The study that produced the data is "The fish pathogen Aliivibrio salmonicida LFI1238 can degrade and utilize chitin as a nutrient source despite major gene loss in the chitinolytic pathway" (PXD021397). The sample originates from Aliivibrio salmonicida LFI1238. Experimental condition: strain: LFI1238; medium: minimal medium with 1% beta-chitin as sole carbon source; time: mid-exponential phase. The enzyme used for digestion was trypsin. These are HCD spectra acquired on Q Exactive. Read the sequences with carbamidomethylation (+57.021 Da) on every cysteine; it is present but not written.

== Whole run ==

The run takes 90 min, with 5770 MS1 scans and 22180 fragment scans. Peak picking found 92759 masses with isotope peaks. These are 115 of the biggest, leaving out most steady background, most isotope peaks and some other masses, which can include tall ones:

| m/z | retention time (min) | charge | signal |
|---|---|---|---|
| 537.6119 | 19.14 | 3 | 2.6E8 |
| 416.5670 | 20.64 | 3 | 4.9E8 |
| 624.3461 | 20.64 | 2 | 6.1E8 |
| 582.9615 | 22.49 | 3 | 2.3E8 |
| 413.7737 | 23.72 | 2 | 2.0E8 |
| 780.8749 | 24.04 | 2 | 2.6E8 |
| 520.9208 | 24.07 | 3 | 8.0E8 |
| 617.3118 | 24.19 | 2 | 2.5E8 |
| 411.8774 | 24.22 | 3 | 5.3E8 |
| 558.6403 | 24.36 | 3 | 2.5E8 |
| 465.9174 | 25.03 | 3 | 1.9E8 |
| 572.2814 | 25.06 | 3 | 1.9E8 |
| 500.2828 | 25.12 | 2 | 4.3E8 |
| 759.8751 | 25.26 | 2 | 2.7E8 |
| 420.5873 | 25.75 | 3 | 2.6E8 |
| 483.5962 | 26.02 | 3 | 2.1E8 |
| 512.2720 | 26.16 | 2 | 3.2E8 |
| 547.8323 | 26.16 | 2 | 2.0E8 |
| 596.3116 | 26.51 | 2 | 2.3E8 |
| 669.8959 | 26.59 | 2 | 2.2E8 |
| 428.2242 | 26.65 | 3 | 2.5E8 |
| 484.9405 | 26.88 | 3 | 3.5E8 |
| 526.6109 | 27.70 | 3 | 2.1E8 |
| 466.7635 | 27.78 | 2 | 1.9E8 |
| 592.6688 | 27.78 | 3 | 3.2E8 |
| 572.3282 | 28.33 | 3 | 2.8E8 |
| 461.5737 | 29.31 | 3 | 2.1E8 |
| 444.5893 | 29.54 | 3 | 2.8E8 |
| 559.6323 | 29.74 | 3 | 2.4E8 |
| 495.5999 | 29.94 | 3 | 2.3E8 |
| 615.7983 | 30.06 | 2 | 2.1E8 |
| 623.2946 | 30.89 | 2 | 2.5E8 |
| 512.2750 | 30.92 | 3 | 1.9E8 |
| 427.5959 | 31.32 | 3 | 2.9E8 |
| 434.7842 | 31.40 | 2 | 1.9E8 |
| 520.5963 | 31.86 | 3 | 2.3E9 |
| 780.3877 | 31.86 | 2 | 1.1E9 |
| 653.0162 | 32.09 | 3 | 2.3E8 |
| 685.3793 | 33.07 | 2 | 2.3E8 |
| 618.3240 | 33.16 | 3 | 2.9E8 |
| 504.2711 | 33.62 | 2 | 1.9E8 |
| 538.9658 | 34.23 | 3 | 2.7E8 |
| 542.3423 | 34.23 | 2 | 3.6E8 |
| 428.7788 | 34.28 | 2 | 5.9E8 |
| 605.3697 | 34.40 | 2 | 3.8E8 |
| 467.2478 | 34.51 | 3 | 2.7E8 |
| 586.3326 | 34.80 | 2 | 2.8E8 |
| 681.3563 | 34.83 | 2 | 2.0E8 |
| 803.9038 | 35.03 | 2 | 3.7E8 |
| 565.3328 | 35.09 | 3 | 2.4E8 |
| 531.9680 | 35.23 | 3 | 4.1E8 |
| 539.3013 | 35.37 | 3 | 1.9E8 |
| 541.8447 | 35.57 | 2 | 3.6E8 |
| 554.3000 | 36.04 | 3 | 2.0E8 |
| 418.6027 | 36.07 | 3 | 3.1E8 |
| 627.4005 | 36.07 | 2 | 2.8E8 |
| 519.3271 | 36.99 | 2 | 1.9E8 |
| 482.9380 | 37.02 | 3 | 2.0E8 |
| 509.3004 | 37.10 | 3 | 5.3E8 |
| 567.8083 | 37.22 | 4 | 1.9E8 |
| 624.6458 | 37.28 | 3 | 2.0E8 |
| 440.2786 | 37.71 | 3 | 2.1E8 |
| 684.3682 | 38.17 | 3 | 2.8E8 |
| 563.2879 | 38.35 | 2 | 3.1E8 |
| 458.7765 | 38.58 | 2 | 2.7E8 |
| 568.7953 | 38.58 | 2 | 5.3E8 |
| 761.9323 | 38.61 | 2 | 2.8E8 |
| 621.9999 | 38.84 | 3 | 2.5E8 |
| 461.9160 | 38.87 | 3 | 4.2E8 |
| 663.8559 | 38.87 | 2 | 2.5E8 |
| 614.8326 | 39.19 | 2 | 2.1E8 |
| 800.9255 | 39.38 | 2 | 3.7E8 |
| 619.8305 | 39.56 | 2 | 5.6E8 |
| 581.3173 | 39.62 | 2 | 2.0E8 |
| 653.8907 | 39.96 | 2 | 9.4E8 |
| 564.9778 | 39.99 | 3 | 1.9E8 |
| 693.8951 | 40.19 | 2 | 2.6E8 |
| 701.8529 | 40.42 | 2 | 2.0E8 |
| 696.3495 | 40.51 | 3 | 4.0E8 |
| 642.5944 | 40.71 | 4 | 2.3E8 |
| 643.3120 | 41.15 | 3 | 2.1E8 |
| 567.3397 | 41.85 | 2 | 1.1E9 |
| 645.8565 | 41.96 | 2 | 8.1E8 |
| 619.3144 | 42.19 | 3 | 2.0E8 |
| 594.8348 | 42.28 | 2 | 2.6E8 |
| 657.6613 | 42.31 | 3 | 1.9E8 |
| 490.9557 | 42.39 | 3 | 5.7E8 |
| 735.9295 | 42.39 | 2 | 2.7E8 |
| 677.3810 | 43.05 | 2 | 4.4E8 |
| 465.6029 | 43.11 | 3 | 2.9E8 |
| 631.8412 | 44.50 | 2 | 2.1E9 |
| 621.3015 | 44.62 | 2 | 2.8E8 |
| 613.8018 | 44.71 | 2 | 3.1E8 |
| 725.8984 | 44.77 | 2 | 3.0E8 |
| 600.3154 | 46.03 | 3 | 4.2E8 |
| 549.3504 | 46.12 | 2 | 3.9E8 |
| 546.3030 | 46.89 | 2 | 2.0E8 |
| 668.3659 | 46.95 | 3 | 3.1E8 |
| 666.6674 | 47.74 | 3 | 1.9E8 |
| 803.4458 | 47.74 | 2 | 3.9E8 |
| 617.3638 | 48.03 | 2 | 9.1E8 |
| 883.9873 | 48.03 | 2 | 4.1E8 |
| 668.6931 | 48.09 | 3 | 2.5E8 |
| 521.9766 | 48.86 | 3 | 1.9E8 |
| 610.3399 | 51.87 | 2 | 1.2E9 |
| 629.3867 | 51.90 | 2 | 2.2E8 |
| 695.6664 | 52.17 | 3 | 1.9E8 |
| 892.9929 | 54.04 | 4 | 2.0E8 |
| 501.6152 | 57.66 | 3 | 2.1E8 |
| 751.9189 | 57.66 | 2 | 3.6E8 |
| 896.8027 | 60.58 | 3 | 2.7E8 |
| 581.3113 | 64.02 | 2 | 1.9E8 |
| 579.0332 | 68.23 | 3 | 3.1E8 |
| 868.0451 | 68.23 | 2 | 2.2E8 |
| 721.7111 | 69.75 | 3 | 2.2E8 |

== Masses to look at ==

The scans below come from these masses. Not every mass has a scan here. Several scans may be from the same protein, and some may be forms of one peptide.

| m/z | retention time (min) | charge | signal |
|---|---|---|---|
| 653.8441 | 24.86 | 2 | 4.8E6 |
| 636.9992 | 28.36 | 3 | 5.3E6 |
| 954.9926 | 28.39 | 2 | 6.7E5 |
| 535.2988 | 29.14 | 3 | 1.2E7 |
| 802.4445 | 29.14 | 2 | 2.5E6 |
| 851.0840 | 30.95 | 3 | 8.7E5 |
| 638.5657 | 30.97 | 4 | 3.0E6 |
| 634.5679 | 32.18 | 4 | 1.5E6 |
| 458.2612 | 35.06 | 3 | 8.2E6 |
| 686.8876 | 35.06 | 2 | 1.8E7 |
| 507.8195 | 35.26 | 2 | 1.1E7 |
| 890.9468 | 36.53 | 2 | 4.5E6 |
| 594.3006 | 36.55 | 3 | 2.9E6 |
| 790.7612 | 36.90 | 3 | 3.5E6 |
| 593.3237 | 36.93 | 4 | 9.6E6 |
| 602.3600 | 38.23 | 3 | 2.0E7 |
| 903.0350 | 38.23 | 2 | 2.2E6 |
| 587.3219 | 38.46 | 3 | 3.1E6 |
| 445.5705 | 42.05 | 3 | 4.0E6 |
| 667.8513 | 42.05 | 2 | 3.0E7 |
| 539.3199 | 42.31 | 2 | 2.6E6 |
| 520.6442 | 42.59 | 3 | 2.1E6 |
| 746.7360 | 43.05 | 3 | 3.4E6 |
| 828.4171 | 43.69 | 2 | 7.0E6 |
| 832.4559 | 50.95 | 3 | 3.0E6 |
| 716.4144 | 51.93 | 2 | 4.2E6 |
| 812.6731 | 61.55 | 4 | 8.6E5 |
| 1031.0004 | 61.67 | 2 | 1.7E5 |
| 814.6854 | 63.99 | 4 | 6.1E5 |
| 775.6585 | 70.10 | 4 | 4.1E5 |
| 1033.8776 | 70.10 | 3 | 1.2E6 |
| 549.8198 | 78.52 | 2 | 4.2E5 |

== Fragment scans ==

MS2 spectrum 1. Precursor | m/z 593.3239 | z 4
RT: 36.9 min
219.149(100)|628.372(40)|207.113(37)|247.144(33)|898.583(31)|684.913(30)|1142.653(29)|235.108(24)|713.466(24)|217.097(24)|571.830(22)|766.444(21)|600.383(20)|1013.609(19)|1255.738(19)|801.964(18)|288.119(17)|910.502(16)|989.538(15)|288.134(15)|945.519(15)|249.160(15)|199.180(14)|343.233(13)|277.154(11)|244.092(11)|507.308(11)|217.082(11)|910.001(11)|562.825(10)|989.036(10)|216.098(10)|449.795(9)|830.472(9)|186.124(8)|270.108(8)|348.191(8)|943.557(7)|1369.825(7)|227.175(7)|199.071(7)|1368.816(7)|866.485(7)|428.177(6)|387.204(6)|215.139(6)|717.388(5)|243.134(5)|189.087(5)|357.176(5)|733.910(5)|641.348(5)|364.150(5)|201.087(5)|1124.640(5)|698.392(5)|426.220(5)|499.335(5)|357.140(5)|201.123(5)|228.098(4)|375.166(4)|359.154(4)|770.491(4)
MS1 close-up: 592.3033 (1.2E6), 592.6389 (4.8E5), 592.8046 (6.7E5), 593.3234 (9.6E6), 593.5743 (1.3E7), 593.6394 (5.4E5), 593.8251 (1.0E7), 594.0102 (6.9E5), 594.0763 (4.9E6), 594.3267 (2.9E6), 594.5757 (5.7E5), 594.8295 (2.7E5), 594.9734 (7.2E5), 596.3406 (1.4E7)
Annotated peaks:
343.233 y3 +PVK
499.335 y4 +R
600.383 y5 +T
713.466 y6 +I
898.583 y8 +GK
449.795 y8(2+)
1013.609 y9 +D
507.308 y9(2+)
1142.653 y10 +E
571.830 y10(2+)
1255.738 y11 +I
628.372 y11(2+)
1368.816 y12 +L
684.913 y12(2+)
766.444 y13(2+) +Y
801.964 y14(2+) +A
866.485 y15(2+) +E
910.001 y16(2+) +S
945.519 y17(2+) +A
989.036 y18(2+) +S
247.144 b2 +FV
1124.640 y10-H2O
562.825 y10-H2O(2+)
219.149 a2
186.124 internal GK
189.087 internal SE-CO
199.071 internal SE-H2O
199.180 internal LI-CO
201.087 internal EA
207.113 internal FS-CO
215.139 internal IT
217.082 internal SE
217.097 internal FS-H2O
227.175 internal LI
235.108 internal FS
243.134 internal IE
249.160 internal YL-CO
270.108 internal ASE-H2O
277.154 internal YL
288.119 internal ASE
348.191 internal AYL
359.154 internal ASEA
364.150 internal EAY
910.502 y16(2+) isotope
989.538 y18(2+) isotope
1369.825 y12 isotope
Assignment: FVFSASEAYLIEDGKITRPVK
Reliability: 99%

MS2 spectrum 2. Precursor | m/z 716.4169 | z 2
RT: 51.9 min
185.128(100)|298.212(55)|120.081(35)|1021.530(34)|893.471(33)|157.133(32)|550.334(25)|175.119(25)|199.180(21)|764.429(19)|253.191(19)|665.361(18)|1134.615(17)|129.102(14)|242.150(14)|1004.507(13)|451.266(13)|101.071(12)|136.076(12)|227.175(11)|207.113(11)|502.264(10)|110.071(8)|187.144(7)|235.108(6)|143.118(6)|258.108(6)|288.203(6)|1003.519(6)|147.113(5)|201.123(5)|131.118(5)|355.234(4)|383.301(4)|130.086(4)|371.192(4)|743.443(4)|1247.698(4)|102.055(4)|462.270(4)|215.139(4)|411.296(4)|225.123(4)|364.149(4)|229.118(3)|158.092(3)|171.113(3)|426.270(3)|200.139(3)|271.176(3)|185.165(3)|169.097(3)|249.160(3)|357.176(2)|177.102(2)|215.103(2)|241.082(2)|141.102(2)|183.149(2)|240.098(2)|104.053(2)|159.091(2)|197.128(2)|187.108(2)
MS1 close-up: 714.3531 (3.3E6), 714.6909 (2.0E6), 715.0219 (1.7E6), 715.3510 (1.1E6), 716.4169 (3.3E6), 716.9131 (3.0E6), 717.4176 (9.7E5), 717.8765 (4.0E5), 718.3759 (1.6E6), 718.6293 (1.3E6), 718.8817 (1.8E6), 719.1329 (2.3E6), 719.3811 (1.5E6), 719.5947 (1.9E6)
Annotated peaks:
175.119 y1 +R
288.203 y2 +I
451.266 y3 +Y
550.334 y4 +V
665.361 y5 +D
764.429 y6 +V
893.471 y7 +E
1021.530 y8 +Q
1134.615 y9 +L
1247.698 y10 +L
185.128 b2 +IA
298.212 b3 +L
411.296 b4 +L
158.092 y1-NH3
271.176 y2-NH3
1003.519 y8-H2O
1004.507 y8-NH3
502.264 y8-H2O(2+)
157.133 a2
383.301 a4
187.108 internal VD-CO
199.180 internal LL-CO
201.123 internal EV-CO
215.103 internal VD
227.175 internal LL
229.118 internal EV
240.098 internal QE-H2O
242.150 internal LQ
258.108 internal QE
355.234 internal LLQ
357.176 internal QEV
371.192 internal LQE
426.270 internal ALLQ
101.071 immonium Q
102.055 immonium E
136.076 immonium Y
Assignment: IALLQEVDVYIR
Reliability: 99%

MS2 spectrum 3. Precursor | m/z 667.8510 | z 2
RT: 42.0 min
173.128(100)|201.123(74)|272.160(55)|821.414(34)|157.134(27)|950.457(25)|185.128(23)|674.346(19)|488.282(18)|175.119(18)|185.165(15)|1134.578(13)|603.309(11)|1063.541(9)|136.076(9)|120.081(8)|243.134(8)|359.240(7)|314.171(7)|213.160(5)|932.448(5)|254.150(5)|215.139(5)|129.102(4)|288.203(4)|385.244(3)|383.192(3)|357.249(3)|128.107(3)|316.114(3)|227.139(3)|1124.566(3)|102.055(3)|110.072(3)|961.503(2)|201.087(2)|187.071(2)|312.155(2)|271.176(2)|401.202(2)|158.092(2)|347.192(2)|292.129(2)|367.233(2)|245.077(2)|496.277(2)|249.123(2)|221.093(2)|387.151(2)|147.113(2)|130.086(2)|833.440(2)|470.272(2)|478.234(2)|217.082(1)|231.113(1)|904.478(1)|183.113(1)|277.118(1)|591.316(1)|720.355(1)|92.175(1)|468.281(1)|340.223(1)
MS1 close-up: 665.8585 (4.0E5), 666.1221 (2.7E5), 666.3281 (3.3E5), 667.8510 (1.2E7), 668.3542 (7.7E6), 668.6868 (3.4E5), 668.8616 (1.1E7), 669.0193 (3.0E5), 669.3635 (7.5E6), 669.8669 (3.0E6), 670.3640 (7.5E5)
Annotated peaks:
175.119 y1 +R
288.203 y2 +I
359.240 y3 +A
488.282 y4 +E
603.309 y5 +D
674.346 y6 +A
821.414 y7 +F
950.457 y8 +E
1063.541 y9 +L
1134.578 y10 +A
201.123 b2 +SI
272.160 b3 +A
385.244 b4 +L
158.092 y1-NH3
271.176 y2-NH3
470.272 y4-H2O
932.448 y8-H2O
183.113 b2-H2O
254.150 b3-H2O
367.233 b4-H2O
496.277 b5-H2O
173.128 a2
357.249 a4
157.134 internal IA-CO
185.128 internal IA
187.071 internal AD
201.087 internal EA
215.139 internal LE-CO
217.082 internal DE-CO
243.134 internal LE
245.077 internal DE
249.123 internal EF-CO
277.118 internal EF
314.171 internal ALE
316.114 internal ADE
387.151 internal ADEA
102.055 immonium E
120.081 immonium F
Assignment: SIALEFADEAIR
Reliability: 99%

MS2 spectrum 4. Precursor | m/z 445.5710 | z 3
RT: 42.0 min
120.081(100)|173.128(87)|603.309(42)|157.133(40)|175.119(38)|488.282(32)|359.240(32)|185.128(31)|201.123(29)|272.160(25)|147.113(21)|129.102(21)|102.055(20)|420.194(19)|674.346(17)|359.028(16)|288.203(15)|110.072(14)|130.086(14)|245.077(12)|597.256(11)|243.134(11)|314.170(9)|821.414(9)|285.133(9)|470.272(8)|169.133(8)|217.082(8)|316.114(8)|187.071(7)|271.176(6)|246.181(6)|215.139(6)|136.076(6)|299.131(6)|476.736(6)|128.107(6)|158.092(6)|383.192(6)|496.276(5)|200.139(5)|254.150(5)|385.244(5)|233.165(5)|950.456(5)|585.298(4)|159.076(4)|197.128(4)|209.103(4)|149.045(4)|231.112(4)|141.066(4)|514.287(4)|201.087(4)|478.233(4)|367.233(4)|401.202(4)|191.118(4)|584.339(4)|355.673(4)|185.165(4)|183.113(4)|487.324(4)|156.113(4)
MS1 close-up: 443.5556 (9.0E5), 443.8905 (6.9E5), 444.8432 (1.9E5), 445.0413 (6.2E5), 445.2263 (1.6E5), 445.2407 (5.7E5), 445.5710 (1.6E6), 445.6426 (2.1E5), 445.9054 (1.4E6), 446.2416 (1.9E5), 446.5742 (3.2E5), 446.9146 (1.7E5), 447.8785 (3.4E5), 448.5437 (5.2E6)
Same neutral mass as scan 3, at another charge and at about the same time. Recurring here: that scan's y1, y2, y3, y4, y5, y6, y7 and y8.
Annotated peaks:
175.119 y1 +R
288.203 y2 +I
359.240 y3 +A
488.282 y4 +E
603.309 y5 +D
674.346 y6 +A
821.414 y7 +F
950.456 y8 +E
201.123 b2 +SI
272.160 b3 +A
385.244 b4 +L
514.287 b5 +E
158.092 y1-NH3
271.176 y2-NH3
470.272 y4-H2O
585.298 y5-H2O
183.113 b2-H2O
254.150 b3-H2O
367.233 b4-H2O
496.276 b5-H2O
173.128 a2
157.133 internal IA-CO
159.076 internal AD-CO
185.128 internal IA
187.071 internal AD
201.087 internal EA
215.139 internal LE-CO
217.082 internal DE-CO
243.134 internal LE
245.077 internal DE
314.170 internal ALE
316.114 internal ADE
102.055 immonium E
120.081 immonium F
Assignment: SIALEFADEAIR
Reliability: 99%

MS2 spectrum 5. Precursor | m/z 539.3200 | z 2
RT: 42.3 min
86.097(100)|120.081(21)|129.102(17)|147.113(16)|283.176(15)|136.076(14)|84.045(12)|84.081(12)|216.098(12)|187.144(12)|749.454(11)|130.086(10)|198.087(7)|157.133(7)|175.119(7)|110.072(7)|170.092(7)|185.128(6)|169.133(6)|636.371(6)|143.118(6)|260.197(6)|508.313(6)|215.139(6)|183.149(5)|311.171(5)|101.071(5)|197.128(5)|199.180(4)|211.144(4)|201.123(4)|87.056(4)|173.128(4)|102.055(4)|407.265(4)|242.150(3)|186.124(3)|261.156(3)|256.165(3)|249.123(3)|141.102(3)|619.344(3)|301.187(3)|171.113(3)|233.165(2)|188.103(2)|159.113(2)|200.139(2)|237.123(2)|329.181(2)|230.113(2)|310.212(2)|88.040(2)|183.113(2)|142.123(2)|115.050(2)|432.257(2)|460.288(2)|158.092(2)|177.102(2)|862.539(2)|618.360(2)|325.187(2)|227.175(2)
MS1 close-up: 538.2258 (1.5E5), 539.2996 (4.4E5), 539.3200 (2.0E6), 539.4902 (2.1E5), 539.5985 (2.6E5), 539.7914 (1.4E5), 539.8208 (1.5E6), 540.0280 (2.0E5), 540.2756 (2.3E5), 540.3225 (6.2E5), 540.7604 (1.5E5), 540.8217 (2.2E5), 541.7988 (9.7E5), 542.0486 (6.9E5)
Annotated peaks:
147.113 y1 +K
260.197 y2 +L
407.265 y3 +F
508.313 y4 +T
636.371 y5 +Q
749.454 y6 +L
862.539 y7 +L
115.050 b2 +GG
216.098 b3 +T
329.181 b4 +L
129.102 y1-H2O
130.086 y1-NH3
618.360 y5-H2O
619.344 y5-NH3
198.087 b3-H2O
311.171 b4-H2O
87.056 a2
188.103 a3
301.187 a4
187.144 internal TL-CO
197.128 internal TL-H2O
199.180 internal LL-CO
215.139 internal TL
227.175 internal LL
230.113 internal QT
242.150 internal LQ
249.123 internal TF
84.045 immonium Q-NH3
84.081 immonium K-NH3
86.097 immonium L/I
101.071 immonium Q
120.081 immonium F
Assignment: GGTLLQTFLK
Reliability: 99%

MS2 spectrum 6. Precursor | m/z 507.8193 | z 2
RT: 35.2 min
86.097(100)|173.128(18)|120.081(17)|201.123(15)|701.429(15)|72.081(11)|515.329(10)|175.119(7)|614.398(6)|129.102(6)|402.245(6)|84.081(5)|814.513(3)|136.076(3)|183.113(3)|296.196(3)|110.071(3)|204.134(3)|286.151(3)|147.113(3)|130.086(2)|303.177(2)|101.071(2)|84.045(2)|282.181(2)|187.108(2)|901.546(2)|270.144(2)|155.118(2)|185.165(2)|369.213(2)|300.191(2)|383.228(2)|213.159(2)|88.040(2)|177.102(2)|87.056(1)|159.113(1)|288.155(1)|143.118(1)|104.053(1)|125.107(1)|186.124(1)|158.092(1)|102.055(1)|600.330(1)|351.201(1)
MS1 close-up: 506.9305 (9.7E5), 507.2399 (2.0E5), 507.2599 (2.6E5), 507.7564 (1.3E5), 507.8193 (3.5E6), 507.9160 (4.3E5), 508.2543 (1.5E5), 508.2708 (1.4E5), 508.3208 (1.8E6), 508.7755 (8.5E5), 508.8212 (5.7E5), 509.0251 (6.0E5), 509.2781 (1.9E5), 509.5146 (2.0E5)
Annotated peaks:
175.119 y1 +R
303.177 y2 +Q
402.245 y3 +V
515.329 y4 +L
614.398 y5 +V
701.429 y6 +S
814.513 y7 +I
901.546 y8 +S
201.123 b2 +LS
158.092 y1-NH3
286.151 y2-NH3
183.113 b2-H2O
296.196 b3-H2O
383.228 b4-H2O
173.128 a2
159.113 internal SV-CO
185.165 internal VL-CO
187.108 internal SV
213.159 internal VL
270.144 internal SIS-H2O
282.181 internal ISV-H2O
288.155 internal SIS
300.191 internal ISV
72.081 immonium V
84.045 immonium Q-NH3
86.097 immonium L/I
101.071 immonium Q
Assignment: LSISVLVQR
Reliability: 99%

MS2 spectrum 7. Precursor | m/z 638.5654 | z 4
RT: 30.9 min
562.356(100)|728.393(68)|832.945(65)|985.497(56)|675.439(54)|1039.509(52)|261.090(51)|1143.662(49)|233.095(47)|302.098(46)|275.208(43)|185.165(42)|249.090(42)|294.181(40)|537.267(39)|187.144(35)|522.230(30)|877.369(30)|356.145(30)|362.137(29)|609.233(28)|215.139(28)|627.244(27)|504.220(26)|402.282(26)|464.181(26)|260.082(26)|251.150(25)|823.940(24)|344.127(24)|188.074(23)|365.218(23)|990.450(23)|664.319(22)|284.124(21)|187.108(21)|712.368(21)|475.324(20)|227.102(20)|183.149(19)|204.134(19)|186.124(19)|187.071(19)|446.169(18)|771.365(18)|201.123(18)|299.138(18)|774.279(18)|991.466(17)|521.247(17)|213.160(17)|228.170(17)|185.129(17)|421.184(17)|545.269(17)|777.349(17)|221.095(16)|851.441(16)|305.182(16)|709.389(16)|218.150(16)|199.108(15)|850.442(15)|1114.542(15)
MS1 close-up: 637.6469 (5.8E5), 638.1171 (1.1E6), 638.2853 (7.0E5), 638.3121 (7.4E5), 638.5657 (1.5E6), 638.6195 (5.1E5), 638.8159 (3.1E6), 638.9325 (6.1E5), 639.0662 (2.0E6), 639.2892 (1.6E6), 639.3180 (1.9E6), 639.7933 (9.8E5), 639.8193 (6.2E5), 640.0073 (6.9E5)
Annotated peaks:
275.208 y2 +KK
475.324 y4 +TV
562.356 y5 +S
675.439 y6 +I
1143.662 y10
832.945 y15(2+)
249.090 b2 +M[Oxidation]T
464.181 b4 +NT
627.244 b5 +Y
774.279 b6 +M[Oxidation]
823.940 y15-H2O(2+)
446.169 b4-H2O
609.233 b5-H2O
221.095 a2
284.124 internal PGE
356.145 internal PEE
421.184 internal PGEH
522.230 internal PGEHT
Assignment: M[Oxidation]TNTYM[Oxidation]LPGEHTPEEIISTVKK
Reliability: 90%

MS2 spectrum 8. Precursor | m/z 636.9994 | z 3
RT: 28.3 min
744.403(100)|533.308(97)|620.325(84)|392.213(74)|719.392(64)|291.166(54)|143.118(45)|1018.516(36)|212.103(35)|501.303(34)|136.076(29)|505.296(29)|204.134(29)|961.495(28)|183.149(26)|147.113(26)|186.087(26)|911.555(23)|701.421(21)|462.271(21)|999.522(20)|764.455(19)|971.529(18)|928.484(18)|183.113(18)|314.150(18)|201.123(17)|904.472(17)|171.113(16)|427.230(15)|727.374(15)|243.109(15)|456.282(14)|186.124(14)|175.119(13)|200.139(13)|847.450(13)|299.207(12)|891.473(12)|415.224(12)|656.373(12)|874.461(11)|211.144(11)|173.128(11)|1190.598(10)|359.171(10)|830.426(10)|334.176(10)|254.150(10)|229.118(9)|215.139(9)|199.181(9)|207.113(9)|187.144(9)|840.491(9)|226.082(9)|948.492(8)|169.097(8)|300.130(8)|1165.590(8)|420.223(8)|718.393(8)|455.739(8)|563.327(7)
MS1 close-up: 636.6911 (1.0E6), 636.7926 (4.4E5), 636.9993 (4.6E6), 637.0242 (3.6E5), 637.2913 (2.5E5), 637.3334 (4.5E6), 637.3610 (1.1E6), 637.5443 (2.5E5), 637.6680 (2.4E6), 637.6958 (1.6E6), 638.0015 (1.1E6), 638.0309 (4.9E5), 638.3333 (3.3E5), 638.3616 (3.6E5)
Annotated peaks:
147.113 y1 +K
204.134 y2 +G
291.166 y3 +S
392.213 y4 +T
505.296 y5 +I
620.325 y6 +D
719.392 y7 +V
847.450 y8 +Q
904.472 y9 +G
961.495 y10 +G
1018.516 y11 +G
1165.590 y12 +F
186.124 b2 +KG
299.207 b3 +I
462.271 b4 +Y
533.308 b5 +A
744.403 b7 +PN
891.473 b8 +F
948.492 b9 +G
1190.598 b12 +GGQ
830.426 y8-NH3
415.224 y8-H2O(2+)
169.097 b2-NH3
727.374 b7-NH3
143.118 internal GI-CO
171.113 internal GI
186.087 internal GQ
187.144 internal IT-CO
201.123 internal DI-CO
212.103 internal PN
215.139 internal IT
229.118 internal DI
243.109 internal GGQ
300.130 internal GGGQ
334.176 internal GIY
359.171 internal PNF
136.076 immonium Y
Assignment: KGIYAPNFGGGQVDITSGK
Reliability: 99%

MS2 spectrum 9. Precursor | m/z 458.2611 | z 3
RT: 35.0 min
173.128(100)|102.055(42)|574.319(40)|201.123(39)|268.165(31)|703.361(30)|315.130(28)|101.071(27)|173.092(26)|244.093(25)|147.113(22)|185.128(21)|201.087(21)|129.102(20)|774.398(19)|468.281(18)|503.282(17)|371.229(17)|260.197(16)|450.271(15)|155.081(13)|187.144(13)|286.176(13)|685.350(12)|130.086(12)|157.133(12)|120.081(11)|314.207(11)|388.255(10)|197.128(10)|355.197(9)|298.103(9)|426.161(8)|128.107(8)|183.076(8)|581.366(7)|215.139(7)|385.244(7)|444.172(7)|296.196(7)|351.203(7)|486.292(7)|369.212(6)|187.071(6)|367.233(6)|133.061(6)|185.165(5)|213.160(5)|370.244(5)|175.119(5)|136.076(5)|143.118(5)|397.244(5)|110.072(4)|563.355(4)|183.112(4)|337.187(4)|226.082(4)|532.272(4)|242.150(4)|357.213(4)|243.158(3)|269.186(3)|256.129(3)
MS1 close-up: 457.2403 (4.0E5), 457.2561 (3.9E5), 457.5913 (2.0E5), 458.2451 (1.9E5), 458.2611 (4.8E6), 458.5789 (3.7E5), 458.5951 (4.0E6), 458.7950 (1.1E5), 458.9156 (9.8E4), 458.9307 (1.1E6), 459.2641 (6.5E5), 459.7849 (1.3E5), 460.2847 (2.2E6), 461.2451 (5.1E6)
Annotated peaks:
147.113 y1 +K
260.197 y2 +I
388.255 y3 +Q
503.282 y4 +D
574.319 y5 +A
703.361 y6 +E
774.398 y7 +A
201.123 b2 +TV
314.207 b3 +I
385.244 b4 +A
486.292 b5 +T
129.102 y1-H2O
130.086 y1-NH3
370.244 y3-H2O
371.229 y3-NH3
685.350 y6-H2O
183.112 b2-H2O
296.196 b3-H2O
367.233 b4-H2O
468.281 b5-H2O
581.366 b6-H2O
173.128 a2
155.081 internal AT-H2O
157.133 internal IA-CO
173.092 internal AT
183.076 internal AE-H2O
185.128 internal IA
185.165 internal VI-CO
187.071 internal AD
187.144 internal TL-CO
197.128 internal TL-H2O
201.087 internal AE
213.160 internal VI
215.139 internal TL
242.150 internal QI
244.093 internal DQ
268.165 internal IAT-H2O
286.176 internal IAT
315.130 internal ADQ
357.213 internal ATLA
444.172 internal EADQ
101.071 immonium Q
102.055 immonium E
Assignment: TVIATLAEADQIK
Reliability: 99%

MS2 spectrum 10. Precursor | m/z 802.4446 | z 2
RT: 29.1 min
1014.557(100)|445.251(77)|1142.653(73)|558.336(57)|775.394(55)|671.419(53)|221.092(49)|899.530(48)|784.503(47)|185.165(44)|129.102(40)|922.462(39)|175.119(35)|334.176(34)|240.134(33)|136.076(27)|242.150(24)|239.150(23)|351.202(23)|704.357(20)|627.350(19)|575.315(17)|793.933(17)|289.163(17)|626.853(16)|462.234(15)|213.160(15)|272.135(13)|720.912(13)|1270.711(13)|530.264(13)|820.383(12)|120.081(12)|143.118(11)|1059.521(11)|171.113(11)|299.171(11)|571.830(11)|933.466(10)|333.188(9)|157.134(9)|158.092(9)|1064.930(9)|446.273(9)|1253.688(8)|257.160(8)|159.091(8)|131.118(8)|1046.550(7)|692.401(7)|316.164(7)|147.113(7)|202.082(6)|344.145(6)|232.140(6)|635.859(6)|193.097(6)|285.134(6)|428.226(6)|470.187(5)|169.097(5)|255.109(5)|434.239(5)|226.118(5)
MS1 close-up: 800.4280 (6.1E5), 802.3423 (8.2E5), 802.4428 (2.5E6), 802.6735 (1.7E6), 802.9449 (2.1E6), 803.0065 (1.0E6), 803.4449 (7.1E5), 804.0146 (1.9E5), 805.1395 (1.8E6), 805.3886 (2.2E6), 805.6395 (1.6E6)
Annotated peaks:
175.119 y1 +R
289.163 y2 +N
445.251 y4 +GV
558.336 y5 +I
671.419 y6 +I
784.503 y7 +I
899.530 y8 +D
1014.557 y9 +D
1142.653 y10 +K
571.830 y10(2+)
1270.711 y11 +Q
635.859 y11(2+)
692.401 y12(2+) +L
720.912 y13(2+) +G
221.092 b2 +YG
334.176 b3 +L
462.234 b4 +Q
820.383 b7 +KDD
933.466 b8 +I
1046.550 b9 +I
158.092 y1-NH3
272.135 y2-NH3
428.226 y4-NH3
1253.688 y11-NH3
626.853 y11-H2O(2+)
627.350 y11-NH3(2+)
316.164 b3-H2O
193.097 a2
434.239 a4
793.933 precursor-NH3(2+)
143.118 internal GL-CO
171.113 internal GL
242.150 internal LQ
257.160 internal QK
299.171 internal GLQ
344.145 internal DDI
136.076 immonium Y
Assignment: YGLQKDDIIIGVNR
Reliability: 99%

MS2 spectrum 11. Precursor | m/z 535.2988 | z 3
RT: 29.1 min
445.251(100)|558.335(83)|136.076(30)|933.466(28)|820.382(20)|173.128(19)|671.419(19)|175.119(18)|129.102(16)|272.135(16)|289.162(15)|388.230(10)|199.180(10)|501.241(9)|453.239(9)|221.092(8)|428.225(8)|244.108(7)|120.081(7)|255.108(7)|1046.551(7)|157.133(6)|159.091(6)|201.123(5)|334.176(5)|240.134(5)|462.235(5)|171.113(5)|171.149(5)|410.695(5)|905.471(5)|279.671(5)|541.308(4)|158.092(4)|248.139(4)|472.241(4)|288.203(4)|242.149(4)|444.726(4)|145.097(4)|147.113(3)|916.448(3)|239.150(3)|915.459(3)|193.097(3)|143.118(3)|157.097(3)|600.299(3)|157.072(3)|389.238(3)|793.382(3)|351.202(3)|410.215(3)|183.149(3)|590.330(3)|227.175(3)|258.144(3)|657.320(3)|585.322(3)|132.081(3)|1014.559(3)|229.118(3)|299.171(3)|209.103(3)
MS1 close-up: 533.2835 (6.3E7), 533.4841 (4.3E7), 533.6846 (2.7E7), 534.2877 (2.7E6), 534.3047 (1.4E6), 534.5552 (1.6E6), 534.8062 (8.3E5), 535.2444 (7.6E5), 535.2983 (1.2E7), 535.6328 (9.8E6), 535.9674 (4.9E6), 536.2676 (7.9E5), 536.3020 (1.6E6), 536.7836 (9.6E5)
Same neutral mass as scan 10, in a different charge state and at about the same time. Shared peaks include scan 10's b8, b9, y1, y2, y4, y5, y6 and y9.
Annotated peaks:
175.119 y1 +R
289.162 y2 +N
388.230 y3 +V
445.251 y4 +G
558.335 y5 +I
279.671 y5(2+)
671.419 y6 +I
1014.559 y9 +DDI
221.092 b2 +YG
334.176 b3 +L
462.235 b4 +Q
590.330 b5 +K
820.382 b7 +DD
410.695 b7(2+)
933.466 b8 +I
1046.551 b9 +I
158.092 y1-NH3
272.135 y2-NH3
428.225 y4-NH3
541.308 y5-NH3
915.459 b8-H2O
916.448 b8-NH3
193.097 a2
905.471 a8
129.102 internal GV-CO
143.118 internal GL-CO
157.097 internal GV
171.113 internal GL
199.180 internal II-CO
201.123 internal DI-CO
227.175 internal II
229.118 internal DI
242.149 internal LQ
299.171 internal GLQ
472.241 internal KDDI
136.076 immonium Y
Assignment: YGLQKDDIIIGVNR
Reliability: 99%

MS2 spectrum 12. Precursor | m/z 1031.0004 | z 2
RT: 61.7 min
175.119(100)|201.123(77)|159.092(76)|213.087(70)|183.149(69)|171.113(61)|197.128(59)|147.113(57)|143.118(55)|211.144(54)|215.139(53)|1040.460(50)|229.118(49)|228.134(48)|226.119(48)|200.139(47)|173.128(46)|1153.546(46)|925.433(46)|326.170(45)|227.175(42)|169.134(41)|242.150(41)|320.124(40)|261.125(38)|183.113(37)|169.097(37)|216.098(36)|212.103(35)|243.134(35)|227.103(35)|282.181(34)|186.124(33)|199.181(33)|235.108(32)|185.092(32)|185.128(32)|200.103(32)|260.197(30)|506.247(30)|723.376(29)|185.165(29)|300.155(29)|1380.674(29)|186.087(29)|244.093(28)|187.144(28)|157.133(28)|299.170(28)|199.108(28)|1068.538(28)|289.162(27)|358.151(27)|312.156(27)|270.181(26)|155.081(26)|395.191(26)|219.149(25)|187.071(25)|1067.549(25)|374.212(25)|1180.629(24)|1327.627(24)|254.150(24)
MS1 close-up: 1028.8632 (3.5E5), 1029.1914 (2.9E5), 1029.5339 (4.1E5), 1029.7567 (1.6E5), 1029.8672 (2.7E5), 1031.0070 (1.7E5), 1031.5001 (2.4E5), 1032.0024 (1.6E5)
Annotated peaks:
175.119 y1 +R
374.212 y3 +AQ
723.376 y6 +FTT
925.433 y8 +SD
1040.460 y9 +D
1153.546 y10 +L
1380.674 y12 +NL
320.124 b3 +GDF
Assignment: GDFITFNLLDSDFTTAQR
Reliability: 90%

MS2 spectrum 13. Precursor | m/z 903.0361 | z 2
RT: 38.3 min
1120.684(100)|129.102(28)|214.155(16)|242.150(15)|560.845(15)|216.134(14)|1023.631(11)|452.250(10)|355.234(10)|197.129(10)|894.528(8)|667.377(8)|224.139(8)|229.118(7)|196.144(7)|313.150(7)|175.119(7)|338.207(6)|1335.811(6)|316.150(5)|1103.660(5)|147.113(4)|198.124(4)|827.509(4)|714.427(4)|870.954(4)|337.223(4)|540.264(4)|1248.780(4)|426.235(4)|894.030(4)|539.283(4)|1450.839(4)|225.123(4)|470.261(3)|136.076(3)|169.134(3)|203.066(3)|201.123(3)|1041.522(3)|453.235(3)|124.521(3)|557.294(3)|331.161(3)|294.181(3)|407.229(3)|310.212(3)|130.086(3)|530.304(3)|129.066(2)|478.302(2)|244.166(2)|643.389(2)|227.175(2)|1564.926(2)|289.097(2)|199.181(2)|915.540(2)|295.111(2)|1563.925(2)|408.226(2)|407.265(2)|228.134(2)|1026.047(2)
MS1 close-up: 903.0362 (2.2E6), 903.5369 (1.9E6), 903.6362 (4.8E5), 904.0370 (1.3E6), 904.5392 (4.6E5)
Annotated peaks:
175.119 y1 +R
530.304 y4 +NIQ
643.389 y5 +L
714.427 y6 +A
827.509 y7 +L
1023.631 y9 +PV
1120.684 y10 +P
560.845 y10(2+)
1248.780 y11 +K
1335.811 y12 +S
1450.839 y13 +D
1563.925 y14 +L
242.150 b2 +QL
355.234 b3 +L
470.261 b4 +D
557.294 b5 +S
1103.660 y10-NH3
224.139 b2-H2O
225.123 b2-NH3
337.223 b3-H2O
338.207 b3-NH3
452.250 b4-H2O
453.235 b4-NH3
539.283 b5-H2O
540.264 b5-NH3
667.377 b6-H2O
214.155 a2
894.030 precursor-H2O(2+)
894.528 precursor-NH3(2+)
169.134 internal PV-CO
197.129 internal PV
198.124 internal SK-H2O
199.181 internal LL-CO
201.123 internal LD-CO
203.066 internal DS
216.134 internal SK
227.175 internal LL
228.134 internal LN
229.118 internal LD
294.181 internal PPV
310.212 internal PVL
313.150 internal DSK-H2O
316.150 internal LDS
331.161 internal DSK
407.265 internal PPVL
478.302 internal PPVLA
1564.926 y14 isotope
Assignment: QLLDSKPPVLALNIQR
Reliability: 99%

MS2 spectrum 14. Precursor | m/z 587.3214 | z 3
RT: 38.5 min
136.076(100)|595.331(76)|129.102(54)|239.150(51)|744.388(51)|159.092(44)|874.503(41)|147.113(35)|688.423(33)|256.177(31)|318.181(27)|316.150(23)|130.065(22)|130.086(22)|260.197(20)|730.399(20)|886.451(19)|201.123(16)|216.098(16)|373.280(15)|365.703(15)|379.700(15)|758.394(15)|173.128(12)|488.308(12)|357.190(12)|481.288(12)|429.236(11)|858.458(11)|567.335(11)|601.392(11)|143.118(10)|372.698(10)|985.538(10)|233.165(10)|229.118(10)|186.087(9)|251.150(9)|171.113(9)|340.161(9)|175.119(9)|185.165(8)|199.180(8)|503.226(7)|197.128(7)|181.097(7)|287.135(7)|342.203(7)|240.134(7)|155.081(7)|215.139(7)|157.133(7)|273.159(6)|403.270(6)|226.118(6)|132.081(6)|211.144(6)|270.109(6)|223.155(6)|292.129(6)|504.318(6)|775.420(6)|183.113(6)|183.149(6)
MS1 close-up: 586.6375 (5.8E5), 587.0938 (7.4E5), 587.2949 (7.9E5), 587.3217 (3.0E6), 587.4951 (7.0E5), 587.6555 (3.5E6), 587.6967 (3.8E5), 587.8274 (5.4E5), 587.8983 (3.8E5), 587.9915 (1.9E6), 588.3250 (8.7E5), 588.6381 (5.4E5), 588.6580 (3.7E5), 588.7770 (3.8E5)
Annotated peaks:
147.113 y1 +K
260.197 y2 +L
373.280 y3 +L
488.308 y4 +D
601.392 y5 +L
688.423 y6 +S
874.503 y7 +W
256.177 b2 +VR
481.288 b5 +PGA
595.331 b6 +N
758.394 b7 +Y
379.700 b7(2+)
886.451 b8 +Q
129.102 y1-H2O
130.086 y1-NH3
985.538 y8-NH3
239.150 b2-NH3
567.335 a6
730.399 a7
858.458 a8
155.081 internal PG
173.128 internal SL-CO
183.113 internal SL-H2O
186.087 internal AN
201.123 internal SL
226.118 internal PGA
229.118 internal LD
292.129 internal YQ
316.150 internal SLD
340.161 internal PGAN
342.203 internal LDL
429.236 internal SLDL
503.226 internal PGANY
136.076 immonium Y
159.092 immonium W
Assignment: VRPGANYQWSLDLLK
Reliability: 99%

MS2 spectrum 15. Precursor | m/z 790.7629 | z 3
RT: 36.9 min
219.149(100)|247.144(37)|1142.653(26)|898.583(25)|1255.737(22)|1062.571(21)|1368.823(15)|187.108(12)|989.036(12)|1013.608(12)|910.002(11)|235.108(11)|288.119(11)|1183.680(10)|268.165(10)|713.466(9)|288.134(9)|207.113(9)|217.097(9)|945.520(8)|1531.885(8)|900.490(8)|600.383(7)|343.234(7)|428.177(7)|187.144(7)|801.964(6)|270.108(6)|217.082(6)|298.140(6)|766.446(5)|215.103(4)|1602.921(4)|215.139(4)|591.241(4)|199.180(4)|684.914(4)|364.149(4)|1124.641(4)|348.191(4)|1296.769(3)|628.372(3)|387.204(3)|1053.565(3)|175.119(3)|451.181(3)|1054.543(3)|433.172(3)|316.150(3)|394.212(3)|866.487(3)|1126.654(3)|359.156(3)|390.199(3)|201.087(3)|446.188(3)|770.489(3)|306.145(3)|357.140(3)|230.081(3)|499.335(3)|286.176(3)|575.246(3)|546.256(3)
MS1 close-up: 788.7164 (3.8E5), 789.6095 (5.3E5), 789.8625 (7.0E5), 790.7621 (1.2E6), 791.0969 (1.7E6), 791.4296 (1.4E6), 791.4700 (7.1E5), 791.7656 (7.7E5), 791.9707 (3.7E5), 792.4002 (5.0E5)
The same neutral mass as scan 1, at another charge and at about the same time. Shared peaks include scan 1's y12, y12(2+), y13(2+), y14(2+), y15(2+), y16(2+), y17(2+) and y18(2+).
Annotated peaks:
343.234 y3 +PVK
499.335 y4 +R
600.383 y5 +T
713.466 y6 +I
898.583 y8 +GK
1013.608 y9 +D
1142.653 y10 +E
1255.737 y11 +I
628.372 y11(2+)
1368.823 y12 +L
684.914 y12(2+)
1531.885 y13 +Y
766.446 y13(2+)
1602.921 y14 +A
801.964 y14(2+)
866.487 y15(2+) +E
910.002 y16(2+) +S
945.520 y17(2+) +A
989.036 y18(2+) +S
1062.571 y19(2+) +F
247.144 b2 +FV
394.212 b3 +F
1124.641 y10-H2O
1053.565 y19-H2O(2+)
1054.543 b19-NH3(2+)
219.149 a2
187.144 internal IT-CO
201.087 internal EA
207.113 internal FS-CO
215.139 internal IT
217.082 internal SE
217.097 internal FS-H2O
235.108 internal FS
270.108 internal ASE-H2O
288.119 internal ASE
288.134 internal FSA-H2O
306.145 internal FSA
348.191 internal AYL
359.156 internal ASEA
364.149 internal EAY
451.181 internal SEAY
Assignment: FVFSASEAYLIEDGKITRPVK
Reliability: 99%

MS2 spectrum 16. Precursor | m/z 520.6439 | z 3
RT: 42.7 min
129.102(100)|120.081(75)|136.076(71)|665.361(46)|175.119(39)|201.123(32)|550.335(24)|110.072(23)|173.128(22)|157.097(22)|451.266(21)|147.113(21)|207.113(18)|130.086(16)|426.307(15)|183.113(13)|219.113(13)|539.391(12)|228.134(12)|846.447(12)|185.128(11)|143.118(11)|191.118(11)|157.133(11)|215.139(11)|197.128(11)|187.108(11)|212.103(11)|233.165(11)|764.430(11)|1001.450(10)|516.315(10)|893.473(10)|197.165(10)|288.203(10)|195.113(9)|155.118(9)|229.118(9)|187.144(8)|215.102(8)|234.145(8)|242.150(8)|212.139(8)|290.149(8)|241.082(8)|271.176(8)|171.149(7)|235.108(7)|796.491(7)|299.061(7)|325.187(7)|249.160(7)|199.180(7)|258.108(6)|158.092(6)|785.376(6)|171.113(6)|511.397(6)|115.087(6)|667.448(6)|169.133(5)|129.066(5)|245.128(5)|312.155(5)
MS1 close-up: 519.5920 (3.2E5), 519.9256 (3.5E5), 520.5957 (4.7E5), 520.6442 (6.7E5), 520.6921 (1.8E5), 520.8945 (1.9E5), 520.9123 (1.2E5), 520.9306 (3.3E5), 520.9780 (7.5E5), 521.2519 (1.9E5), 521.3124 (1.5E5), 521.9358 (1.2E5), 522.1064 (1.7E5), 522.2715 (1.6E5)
Relative to scan 2, this peptide measures about 128.09 Da heavier. Recurring here: scan 2's y1, y2, y3, y4, y5, y6 and y7. Moved by the same mass: scan 2's b3 to 426.307 (b4 here), b4 to 539.391 (b5 here).
Annotated peaks:
175.119 y1 +R
288.203 y2 +I
451.266 y3 +Y
550.335 y4 +V
665.361 y5 +D
764.430 y6 +V
893.473 y7 +E
426.307 b4
539.391 b5 +L
667.448 b6 +Q
796.491 b7 +E
158.092 y1-NH3
271.176 y2-NH3
511.397 a5
136.076 immonium Y
Assignment: KIALLQEVDVYIR
Reliability: 99%

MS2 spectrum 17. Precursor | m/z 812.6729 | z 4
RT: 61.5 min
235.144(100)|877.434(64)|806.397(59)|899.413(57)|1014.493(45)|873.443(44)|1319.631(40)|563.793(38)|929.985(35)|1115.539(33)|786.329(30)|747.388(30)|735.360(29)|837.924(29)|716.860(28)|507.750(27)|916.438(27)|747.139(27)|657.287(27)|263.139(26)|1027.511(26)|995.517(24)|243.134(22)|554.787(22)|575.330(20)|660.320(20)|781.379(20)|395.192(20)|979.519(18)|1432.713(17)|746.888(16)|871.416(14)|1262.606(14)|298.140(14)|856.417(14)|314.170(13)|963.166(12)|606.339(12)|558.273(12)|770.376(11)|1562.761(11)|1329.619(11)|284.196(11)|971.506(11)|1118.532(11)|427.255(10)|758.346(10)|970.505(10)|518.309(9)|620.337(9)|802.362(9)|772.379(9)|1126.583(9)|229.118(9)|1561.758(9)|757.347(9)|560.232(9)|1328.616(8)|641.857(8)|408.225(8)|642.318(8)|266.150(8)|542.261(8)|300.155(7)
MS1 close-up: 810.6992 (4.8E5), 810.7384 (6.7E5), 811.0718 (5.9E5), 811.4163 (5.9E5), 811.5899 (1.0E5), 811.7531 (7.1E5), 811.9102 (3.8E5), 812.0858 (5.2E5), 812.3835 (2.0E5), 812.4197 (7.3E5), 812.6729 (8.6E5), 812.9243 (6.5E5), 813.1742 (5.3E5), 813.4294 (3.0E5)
Annotated peaks:
518.309 y4
575.330 y5 +G
735.360 y6 +C
806.397 y7 +A
877.434 y8 +A
1014.493 y9 +H
507.750 y9(2+)
1115.539 y10 +T
558.273 y10(2+)
1262.606 y11 +F
1319.631 y12 +G
660.320 y12(2+)
1432.713 y13 +L
716.860 y13(2+)
1561.758 y14 +E
781.379 y14(2+)
837.924 y15(2+) +L
873.443 y16(2+) +A
929.985 y17(2+) +I
979.519 y18(2+) +V
963.166 y26(3+)
995.517 y27(3+) +P
746.888 y27(4+)
263.139 b2 +YV
395.192 y7-NH3(2+)
772.379 y14-H2O(2+)
970.505 y18-H2O(2+)
235.144 a2
243.134 internal EL
266.150 internal PPA
284.196 internal VIA
298.140 internal PAE
300.155 internal ELG
314.170 internal ALE
427.255 internal IALE
542.261 internal PPAEF
560.232 internal PAEFD
657.287 internal PPAEFD
747.139 y27(4+) isotope
747.388 y27(4+) 2nd isotope
1562.761 y14 isotope
Assignment: YVPPAEFDELKVIALELGFTHAACGPFVR as its M+1 isotope
Reliability: 99%

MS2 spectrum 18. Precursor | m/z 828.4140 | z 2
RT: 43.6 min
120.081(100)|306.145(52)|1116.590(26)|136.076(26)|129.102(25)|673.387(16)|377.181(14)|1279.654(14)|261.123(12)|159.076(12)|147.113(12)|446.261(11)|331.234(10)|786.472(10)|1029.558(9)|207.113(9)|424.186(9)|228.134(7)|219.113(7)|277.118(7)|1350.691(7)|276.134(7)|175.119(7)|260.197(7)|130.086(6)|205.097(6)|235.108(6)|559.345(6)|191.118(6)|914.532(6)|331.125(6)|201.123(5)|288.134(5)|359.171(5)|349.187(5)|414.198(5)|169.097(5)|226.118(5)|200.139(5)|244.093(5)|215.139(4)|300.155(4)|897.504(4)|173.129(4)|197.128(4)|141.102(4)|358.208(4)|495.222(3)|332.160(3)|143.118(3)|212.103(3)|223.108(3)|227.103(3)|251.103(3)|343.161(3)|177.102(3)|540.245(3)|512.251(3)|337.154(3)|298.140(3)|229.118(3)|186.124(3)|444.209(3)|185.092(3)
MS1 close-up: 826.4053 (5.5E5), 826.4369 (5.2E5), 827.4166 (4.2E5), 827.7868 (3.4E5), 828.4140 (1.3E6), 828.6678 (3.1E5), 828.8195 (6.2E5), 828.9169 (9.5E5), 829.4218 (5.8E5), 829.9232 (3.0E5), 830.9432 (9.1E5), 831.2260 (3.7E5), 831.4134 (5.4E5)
Annotated peaks:
147.113 y1 +K
260.197 y2 +L
331.234 y3 +A
446.261 y4 +D
559.345 y5 +L
673.387 y6 +N
786.472 y7 +I
914.532 y8 +Q
1029.558 y9 +D
1116.590 y10 +S
1279.654 y11 +Y
1350.691 y12 +A
159.076 b2 +TG
306.145 b3 +F
377.181 b4 +A
540.245 b5 +Y
129.102 y1-H2O
130.086 y1-NH3
897.504 y8-NH3
288.134 b3-H2O
359.171 b4-H2O
349.187 a4
512.251 a5
177.102 internal GF-CO
191.118 internal FA-CO
200.139 internal IN-CO
201.123 internal LD-CO
205.097 internal GF
207.113 internal AY-CO
219.113 internal FA
223.108 internal YS-CO
228.134 internal IN
229.118 internal LD
235.108 internal AY
244.093 internal DQ
251.103 internal YS
276.134 internal GFA
300.155 internal LDA
331.125 internal SDQ
343.161 internal NLD
414.198 internal NLDA
444.209 internal SDQI
120.081 immonium F
136.076 immonium Y
Assignment: TGFAYSDQINLDALK
Reliability: 99%

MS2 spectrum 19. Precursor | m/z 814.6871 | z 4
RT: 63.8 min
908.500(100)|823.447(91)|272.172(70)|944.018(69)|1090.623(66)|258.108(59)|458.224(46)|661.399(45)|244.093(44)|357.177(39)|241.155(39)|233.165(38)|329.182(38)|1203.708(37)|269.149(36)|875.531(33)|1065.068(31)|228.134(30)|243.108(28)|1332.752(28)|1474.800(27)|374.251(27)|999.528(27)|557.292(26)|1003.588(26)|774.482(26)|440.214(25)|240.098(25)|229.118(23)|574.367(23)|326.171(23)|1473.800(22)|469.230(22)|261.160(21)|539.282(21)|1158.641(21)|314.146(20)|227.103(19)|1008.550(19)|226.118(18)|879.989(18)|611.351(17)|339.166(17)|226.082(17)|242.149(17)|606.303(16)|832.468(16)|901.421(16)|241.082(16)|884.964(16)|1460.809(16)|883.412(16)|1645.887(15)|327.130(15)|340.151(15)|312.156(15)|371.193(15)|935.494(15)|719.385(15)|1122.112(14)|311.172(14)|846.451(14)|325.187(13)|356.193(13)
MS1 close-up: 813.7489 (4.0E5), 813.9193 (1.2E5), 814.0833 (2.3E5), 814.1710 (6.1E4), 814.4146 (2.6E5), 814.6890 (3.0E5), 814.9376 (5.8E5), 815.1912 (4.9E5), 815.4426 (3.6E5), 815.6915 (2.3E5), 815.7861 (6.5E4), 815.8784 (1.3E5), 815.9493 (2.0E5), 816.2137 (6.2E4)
Annotated peaks:
374.251 y3 +AKR
574.367 y5 +SI
661.399 y6 +S
774.482 y7 +L
875.531 y8 +T
1003.588 y9 +Q
1090.623 y10 +S
1203.708 y11 +L
1332.752 y12 +E
1460.809 y13 +Q
1645.887 y15 +GQ
823.447 y15(2+)
879.989 y16(2+) +I
908.500 y17(2+) +G
944.018 y18(2+) +A
1065.068 y20(2+) +NQ
329.182 b3 +SLQ
458.224 b4 +E
557.292 b5 +V
901.421 b8 +EQS
999.528 y19-NH3(2+)
311.172 b3-H2O
312.156 b3-NH3
440.214 b4-H2O
539.282 b5-H2O
883.412 b8-H2O
228.134 internal LN
229.118 internal EV
240.098 internal QE-H2O
242.149 internal LQ
243.108 internal NQ
258.108 internal QE
314.146 internal NQA
339.166 internal QEV-H2O
356.193 internal LNQ
357.177 internal QEV
371.193 internal LQE
Assignment: SLQEVEQSLLNQAGIGQQELSQTLSSIAKR
Reliability: 99%

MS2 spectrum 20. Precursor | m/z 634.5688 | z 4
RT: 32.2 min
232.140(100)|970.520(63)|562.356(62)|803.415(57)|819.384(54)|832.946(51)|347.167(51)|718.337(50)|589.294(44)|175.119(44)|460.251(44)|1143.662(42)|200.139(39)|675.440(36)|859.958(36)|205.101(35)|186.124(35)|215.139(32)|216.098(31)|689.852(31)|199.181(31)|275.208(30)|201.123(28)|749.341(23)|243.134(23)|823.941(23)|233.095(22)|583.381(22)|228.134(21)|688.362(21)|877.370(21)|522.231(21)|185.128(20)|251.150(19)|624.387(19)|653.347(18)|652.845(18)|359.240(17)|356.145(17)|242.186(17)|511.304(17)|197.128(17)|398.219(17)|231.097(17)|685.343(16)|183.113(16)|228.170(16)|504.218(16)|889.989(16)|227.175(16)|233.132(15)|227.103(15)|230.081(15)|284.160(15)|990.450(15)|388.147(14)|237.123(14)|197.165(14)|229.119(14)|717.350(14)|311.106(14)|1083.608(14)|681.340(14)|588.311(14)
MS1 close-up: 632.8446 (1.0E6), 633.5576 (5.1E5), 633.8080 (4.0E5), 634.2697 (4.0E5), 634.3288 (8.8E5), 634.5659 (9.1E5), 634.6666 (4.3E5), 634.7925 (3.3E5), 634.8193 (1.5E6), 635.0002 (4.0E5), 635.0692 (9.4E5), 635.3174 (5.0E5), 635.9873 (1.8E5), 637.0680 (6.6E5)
Relative to scan 7, the neutral mass is about 15.99 Da lighter. Shared peaks include that scan's y2, y5, y6, y10 and y15(2+).
Annotated peaks:
275.208 y2 +KK
562.356 y5 +STV
675.440 y6 +I
1143.662 y10
832.946 y15(2+)
233.095 b2 +MT
823.941 y15-H2O(2+)
205.101 a2
Assignment: MTNTYM[Oxidation]LPGEHTPEEIISTVKK
Reliability: 90%
Another precursor seems to contribute: KILEVSNADLTEELNGR (3+), giving y1 175.119, y2 232.140, b2 242.186, b5 583.381, y5 588.311, y6 717.350, b9 970.520, b10 1083.608

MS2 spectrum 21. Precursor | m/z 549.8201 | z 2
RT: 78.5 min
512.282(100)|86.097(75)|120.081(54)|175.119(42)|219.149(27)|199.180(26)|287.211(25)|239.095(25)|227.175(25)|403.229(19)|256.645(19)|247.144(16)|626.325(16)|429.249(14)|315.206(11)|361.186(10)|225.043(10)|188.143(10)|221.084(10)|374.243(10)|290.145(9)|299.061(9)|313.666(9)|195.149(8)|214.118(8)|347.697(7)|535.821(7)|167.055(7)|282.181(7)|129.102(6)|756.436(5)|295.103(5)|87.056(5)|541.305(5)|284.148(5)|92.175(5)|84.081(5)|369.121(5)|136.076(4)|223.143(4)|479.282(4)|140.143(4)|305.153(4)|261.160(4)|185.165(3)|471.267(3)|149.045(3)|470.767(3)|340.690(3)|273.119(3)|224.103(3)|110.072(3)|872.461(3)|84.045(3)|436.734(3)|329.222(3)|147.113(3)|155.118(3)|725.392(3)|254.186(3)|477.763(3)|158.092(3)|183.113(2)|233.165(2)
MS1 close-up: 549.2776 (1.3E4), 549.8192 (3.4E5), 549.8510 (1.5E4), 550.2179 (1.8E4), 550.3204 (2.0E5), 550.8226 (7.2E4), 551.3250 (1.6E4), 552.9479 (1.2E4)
Annotated peaks: -
Assignment: no confident match

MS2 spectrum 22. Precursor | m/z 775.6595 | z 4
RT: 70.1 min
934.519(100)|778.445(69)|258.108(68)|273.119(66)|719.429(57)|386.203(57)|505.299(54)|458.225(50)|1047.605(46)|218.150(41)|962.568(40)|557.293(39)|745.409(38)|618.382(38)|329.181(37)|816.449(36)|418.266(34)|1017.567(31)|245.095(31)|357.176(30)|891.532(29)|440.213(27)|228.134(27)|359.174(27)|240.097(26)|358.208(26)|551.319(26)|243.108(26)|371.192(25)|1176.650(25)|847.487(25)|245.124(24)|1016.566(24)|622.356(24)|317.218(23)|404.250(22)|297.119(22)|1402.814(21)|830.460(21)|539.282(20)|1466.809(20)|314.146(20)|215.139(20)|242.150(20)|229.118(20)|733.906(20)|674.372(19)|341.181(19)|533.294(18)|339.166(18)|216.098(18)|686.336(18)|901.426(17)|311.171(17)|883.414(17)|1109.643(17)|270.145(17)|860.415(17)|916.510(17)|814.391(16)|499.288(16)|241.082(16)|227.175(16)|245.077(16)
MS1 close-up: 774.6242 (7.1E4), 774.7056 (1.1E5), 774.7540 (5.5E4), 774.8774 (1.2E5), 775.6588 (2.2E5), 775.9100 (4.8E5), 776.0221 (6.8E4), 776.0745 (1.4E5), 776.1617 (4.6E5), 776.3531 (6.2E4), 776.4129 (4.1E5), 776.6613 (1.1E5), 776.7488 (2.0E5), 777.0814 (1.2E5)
Against scan 19, this peptide measures about 156.11 Da lighter. The peaks in common include scan 19's b3, b4, b5 and b8. Shifted by that mass: scan 19's y5 to 418.266 (y4 here), y6 to 505.299 (y5 here), y7 to 618.382 (y6 here), y8 to 719.429 (y7 here), y9 to 847.487 (y8 here).
Annotated peaks:
218.150 y2 +AK
418.266 y4 +SI
505.299 y5 +S
618.382 y6 +L
719.429 y7 +T
847.487 y8 +Q
934.519 y9 +S
1047.605 y10 +L
1176.650 y11 +E
329.181 b3 +SLQ
458.225 b4 +E
557.293 b5 +V
686.336 b6 +E
814.391 b7 +Q
901.426 b8 +S
916.510 y9-H2O
311.171 b3-H2O
440.213 b4-H2O
539.282 b5-H2O
883.414 b8-H2O
215.139 internal TL
216.098 internal QS
227.175 internal LL
228.134 internal LN
229.118 internal EV
240.097 internal QE-H2O
242.150 internal LQ
243.108 internal NQ
258.108 internal QE
314.146 internal NQA
339.166 internal QEV-H2O
357.176 internal QEV
371.192 internal LQE
Assignment: SLQEVEQSLLNQAGIGQQELSQTLSSIAK
Reliability: 99%

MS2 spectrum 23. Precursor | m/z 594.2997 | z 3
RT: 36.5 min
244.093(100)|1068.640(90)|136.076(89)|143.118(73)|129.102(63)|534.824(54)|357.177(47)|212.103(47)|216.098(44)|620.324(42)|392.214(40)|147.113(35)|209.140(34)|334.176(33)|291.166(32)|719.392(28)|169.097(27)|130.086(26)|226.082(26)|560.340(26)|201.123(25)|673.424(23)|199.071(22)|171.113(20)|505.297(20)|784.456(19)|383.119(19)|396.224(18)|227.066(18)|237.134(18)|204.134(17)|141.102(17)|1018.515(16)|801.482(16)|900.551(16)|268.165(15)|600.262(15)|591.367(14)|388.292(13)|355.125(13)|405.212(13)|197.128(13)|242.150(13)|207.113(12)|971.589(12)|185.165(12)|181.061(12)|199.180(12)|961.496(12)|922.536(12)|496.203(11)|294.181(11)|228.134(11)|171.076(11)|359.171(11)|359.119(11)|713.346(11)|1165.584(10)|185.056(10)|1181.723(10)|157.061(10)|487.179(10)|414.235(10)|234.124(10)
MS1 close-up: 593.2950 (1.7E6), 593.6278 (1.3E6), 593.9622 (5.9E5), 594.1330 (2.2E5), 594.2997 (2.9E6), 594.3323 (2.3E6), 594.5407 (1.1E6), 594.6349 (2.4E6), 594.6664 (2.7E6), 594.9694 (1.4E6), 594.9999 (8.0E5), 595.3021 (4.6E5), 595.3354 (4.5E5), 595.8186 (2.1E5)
Relative to scan 8, the neutral mass is about 128.10 Da lighter. Recurring here: that scan's y3, y4, y5, y6, y7, y10, y11 and y12. Shifted by that mass: that scan's b3 to 171.113 (b2 here), b4 to 334.176 (b3 here), b5 to 405.212 (b4 here).
Annotated peaks:
147.113 y1 +K
204.134 y2 +G
291.166 y3 +S
392.214 y4 +T
505.297 y5 +I
620.324 y6 +D
719.392 y7 +V
961.496 y10 +GGQ
1018.515 y11 +G
1165.584 y12 +F
171.113 b2 +GI
334.176 b3 +Y
405.212 b4 +A
129.102 y1-H2O
130.086 y1-NH3
143.118 a2
359.171 internal PNF
136.076 immonium Y
Assignment: GIYAPNFGGGQVDITSGK
Reliability: 99%
Another precursor seems to contribute: NEDQLLPAVQLGDKLK (3+), giving b2 244.093, b3 359.119, y3 388.292, b4 487.179, y5 560.340, b5 600.262, y6 673.424, b6 713.346, y7 801.482, y8 900.551, y9 971.589, y10 1068.640, y11 1181.723

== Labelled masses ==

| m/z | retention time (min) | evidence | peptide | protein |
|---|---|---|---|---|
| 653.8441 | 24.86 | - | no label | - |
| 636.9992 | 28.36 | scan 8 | KGIYAPNFGGGQVDITSGK | tldD |
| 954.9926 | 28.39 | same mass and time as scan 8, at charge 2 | KGIYAPNFGGGQVDITSGK | tldD |
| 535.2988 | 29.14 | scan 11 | YGLQKDDIIIGVNR | peptidase Do (B6ELY8) |
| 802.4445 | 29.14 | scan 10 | YGLQKDDIIIGVNR | peptidase Do (B6ELY8) |
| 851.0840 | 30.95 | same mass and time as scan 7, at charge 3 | M[Oxidation]TNTYM[Oxidation]LPGEHTPEEIISTVKK | tldD |
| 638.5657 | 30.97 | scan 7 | M[Oxidation]TNTYM[Oxidation]LPGEHTPEEIISTVKK | tldD |
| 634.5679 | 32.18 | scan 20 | MTNTYM[Oxidation]LPGEHTPEEIISTVKK | tldD |
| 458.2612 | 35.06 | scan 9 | TVIATLAEADQIK | peptidase Do (B6ELY8) |
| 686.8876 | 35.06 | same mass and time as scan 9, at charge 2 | TVIATLAEADQIK | peptidase Do (B6ELY8) |
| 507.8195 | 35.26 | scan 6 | LSISVLVQR | tldD |
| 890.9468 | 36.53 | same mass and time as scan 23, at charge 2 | GIYAPNFGGGQVDITSGK | tldD |
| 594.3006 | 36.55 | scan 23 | GIYAPNFGGGQVDITSGK | tldD |
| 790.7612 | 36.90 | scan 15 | FVFSASEAYLIEDGKITRPVK | tldD |
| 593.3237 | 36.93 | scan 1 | FVFSASEAYLIEDGKITRPVK | tldD |
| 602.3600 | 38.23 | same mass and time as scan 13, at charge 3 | QLLDSKPPVLALNIQR | peptidase Do (B6ELY8) |
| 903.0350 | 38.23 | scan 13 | QLLDSKPPVLALNIQR | peptidase Do (B6ELY8) |
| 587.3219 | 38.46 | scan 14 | VRPGANYQWSLDLLK | lipA |
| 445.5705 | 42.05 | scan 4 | SIALEFADEAIR | tldD |
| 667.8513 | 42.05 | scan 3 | SIALEFADEAIR | tldD |
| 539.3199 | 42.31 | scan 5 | GGTLLQTFLK | flgI |
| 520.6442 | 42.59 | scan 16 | KIALLQEVDVYIR | tldD |
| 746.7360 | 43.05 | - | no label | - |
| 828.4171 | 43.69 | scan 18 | TGFAYSDQINLDALK | tldD |
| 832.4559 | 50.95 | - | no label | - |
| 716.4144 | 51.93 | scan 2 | IALLQEVDVYIR | tldD |
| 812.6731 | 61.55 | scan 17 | YVPPAEFDELKVIALELGFTHAACGPFVR as its M+1 isotope | lipA |
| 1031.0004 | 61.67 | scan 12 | GDFITFNLLDSDFTTAQR | flgI |
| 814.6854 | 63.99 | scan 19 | SLQEVEQSLLNQAGIGQQELSQTLSSIAKR | tldD |
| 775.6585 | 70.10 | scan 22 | SLQEVEQSLLNQAGIGQQELSQTLSSIAK | tldD |
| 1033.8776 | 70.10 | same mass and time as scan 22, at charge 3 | SLQEVEQSLLNQAGIGQQELSQTLSSIAK | tldD |
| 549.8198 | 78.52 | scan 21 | no label | - |

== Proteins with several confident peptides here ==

- Scans 1, 2, 3, 4, 6, 7, 8, 15, 16, 18, 19, 20, 22 and 23: 11 peptides of Protein TldD (tldD, B6EM94). These scans cover residues 2-31, 76-90, 134-146, 185-193, 221-232 and 363-423 of its 481 residues.
- Scans 5 and 12: 2 peptides of Flagellar P-ring protein (flgI, B6EJG1). These scans cover residues 126-135 and 191-208 of its 373 residues.
- Scans 9, 10, 11 and 13: 3 peptides of peptidase Do (VSAL_I2667, B6ELY8). These scans cover residues 353-365, 406-419 and 430-445 of its 455 residues.
- Scans 14 and 17: 2 peptides of Lipoyl synthase (lipA, B6EIF3). These scans cover residues 205-219 and 278-306 of its 321 residues.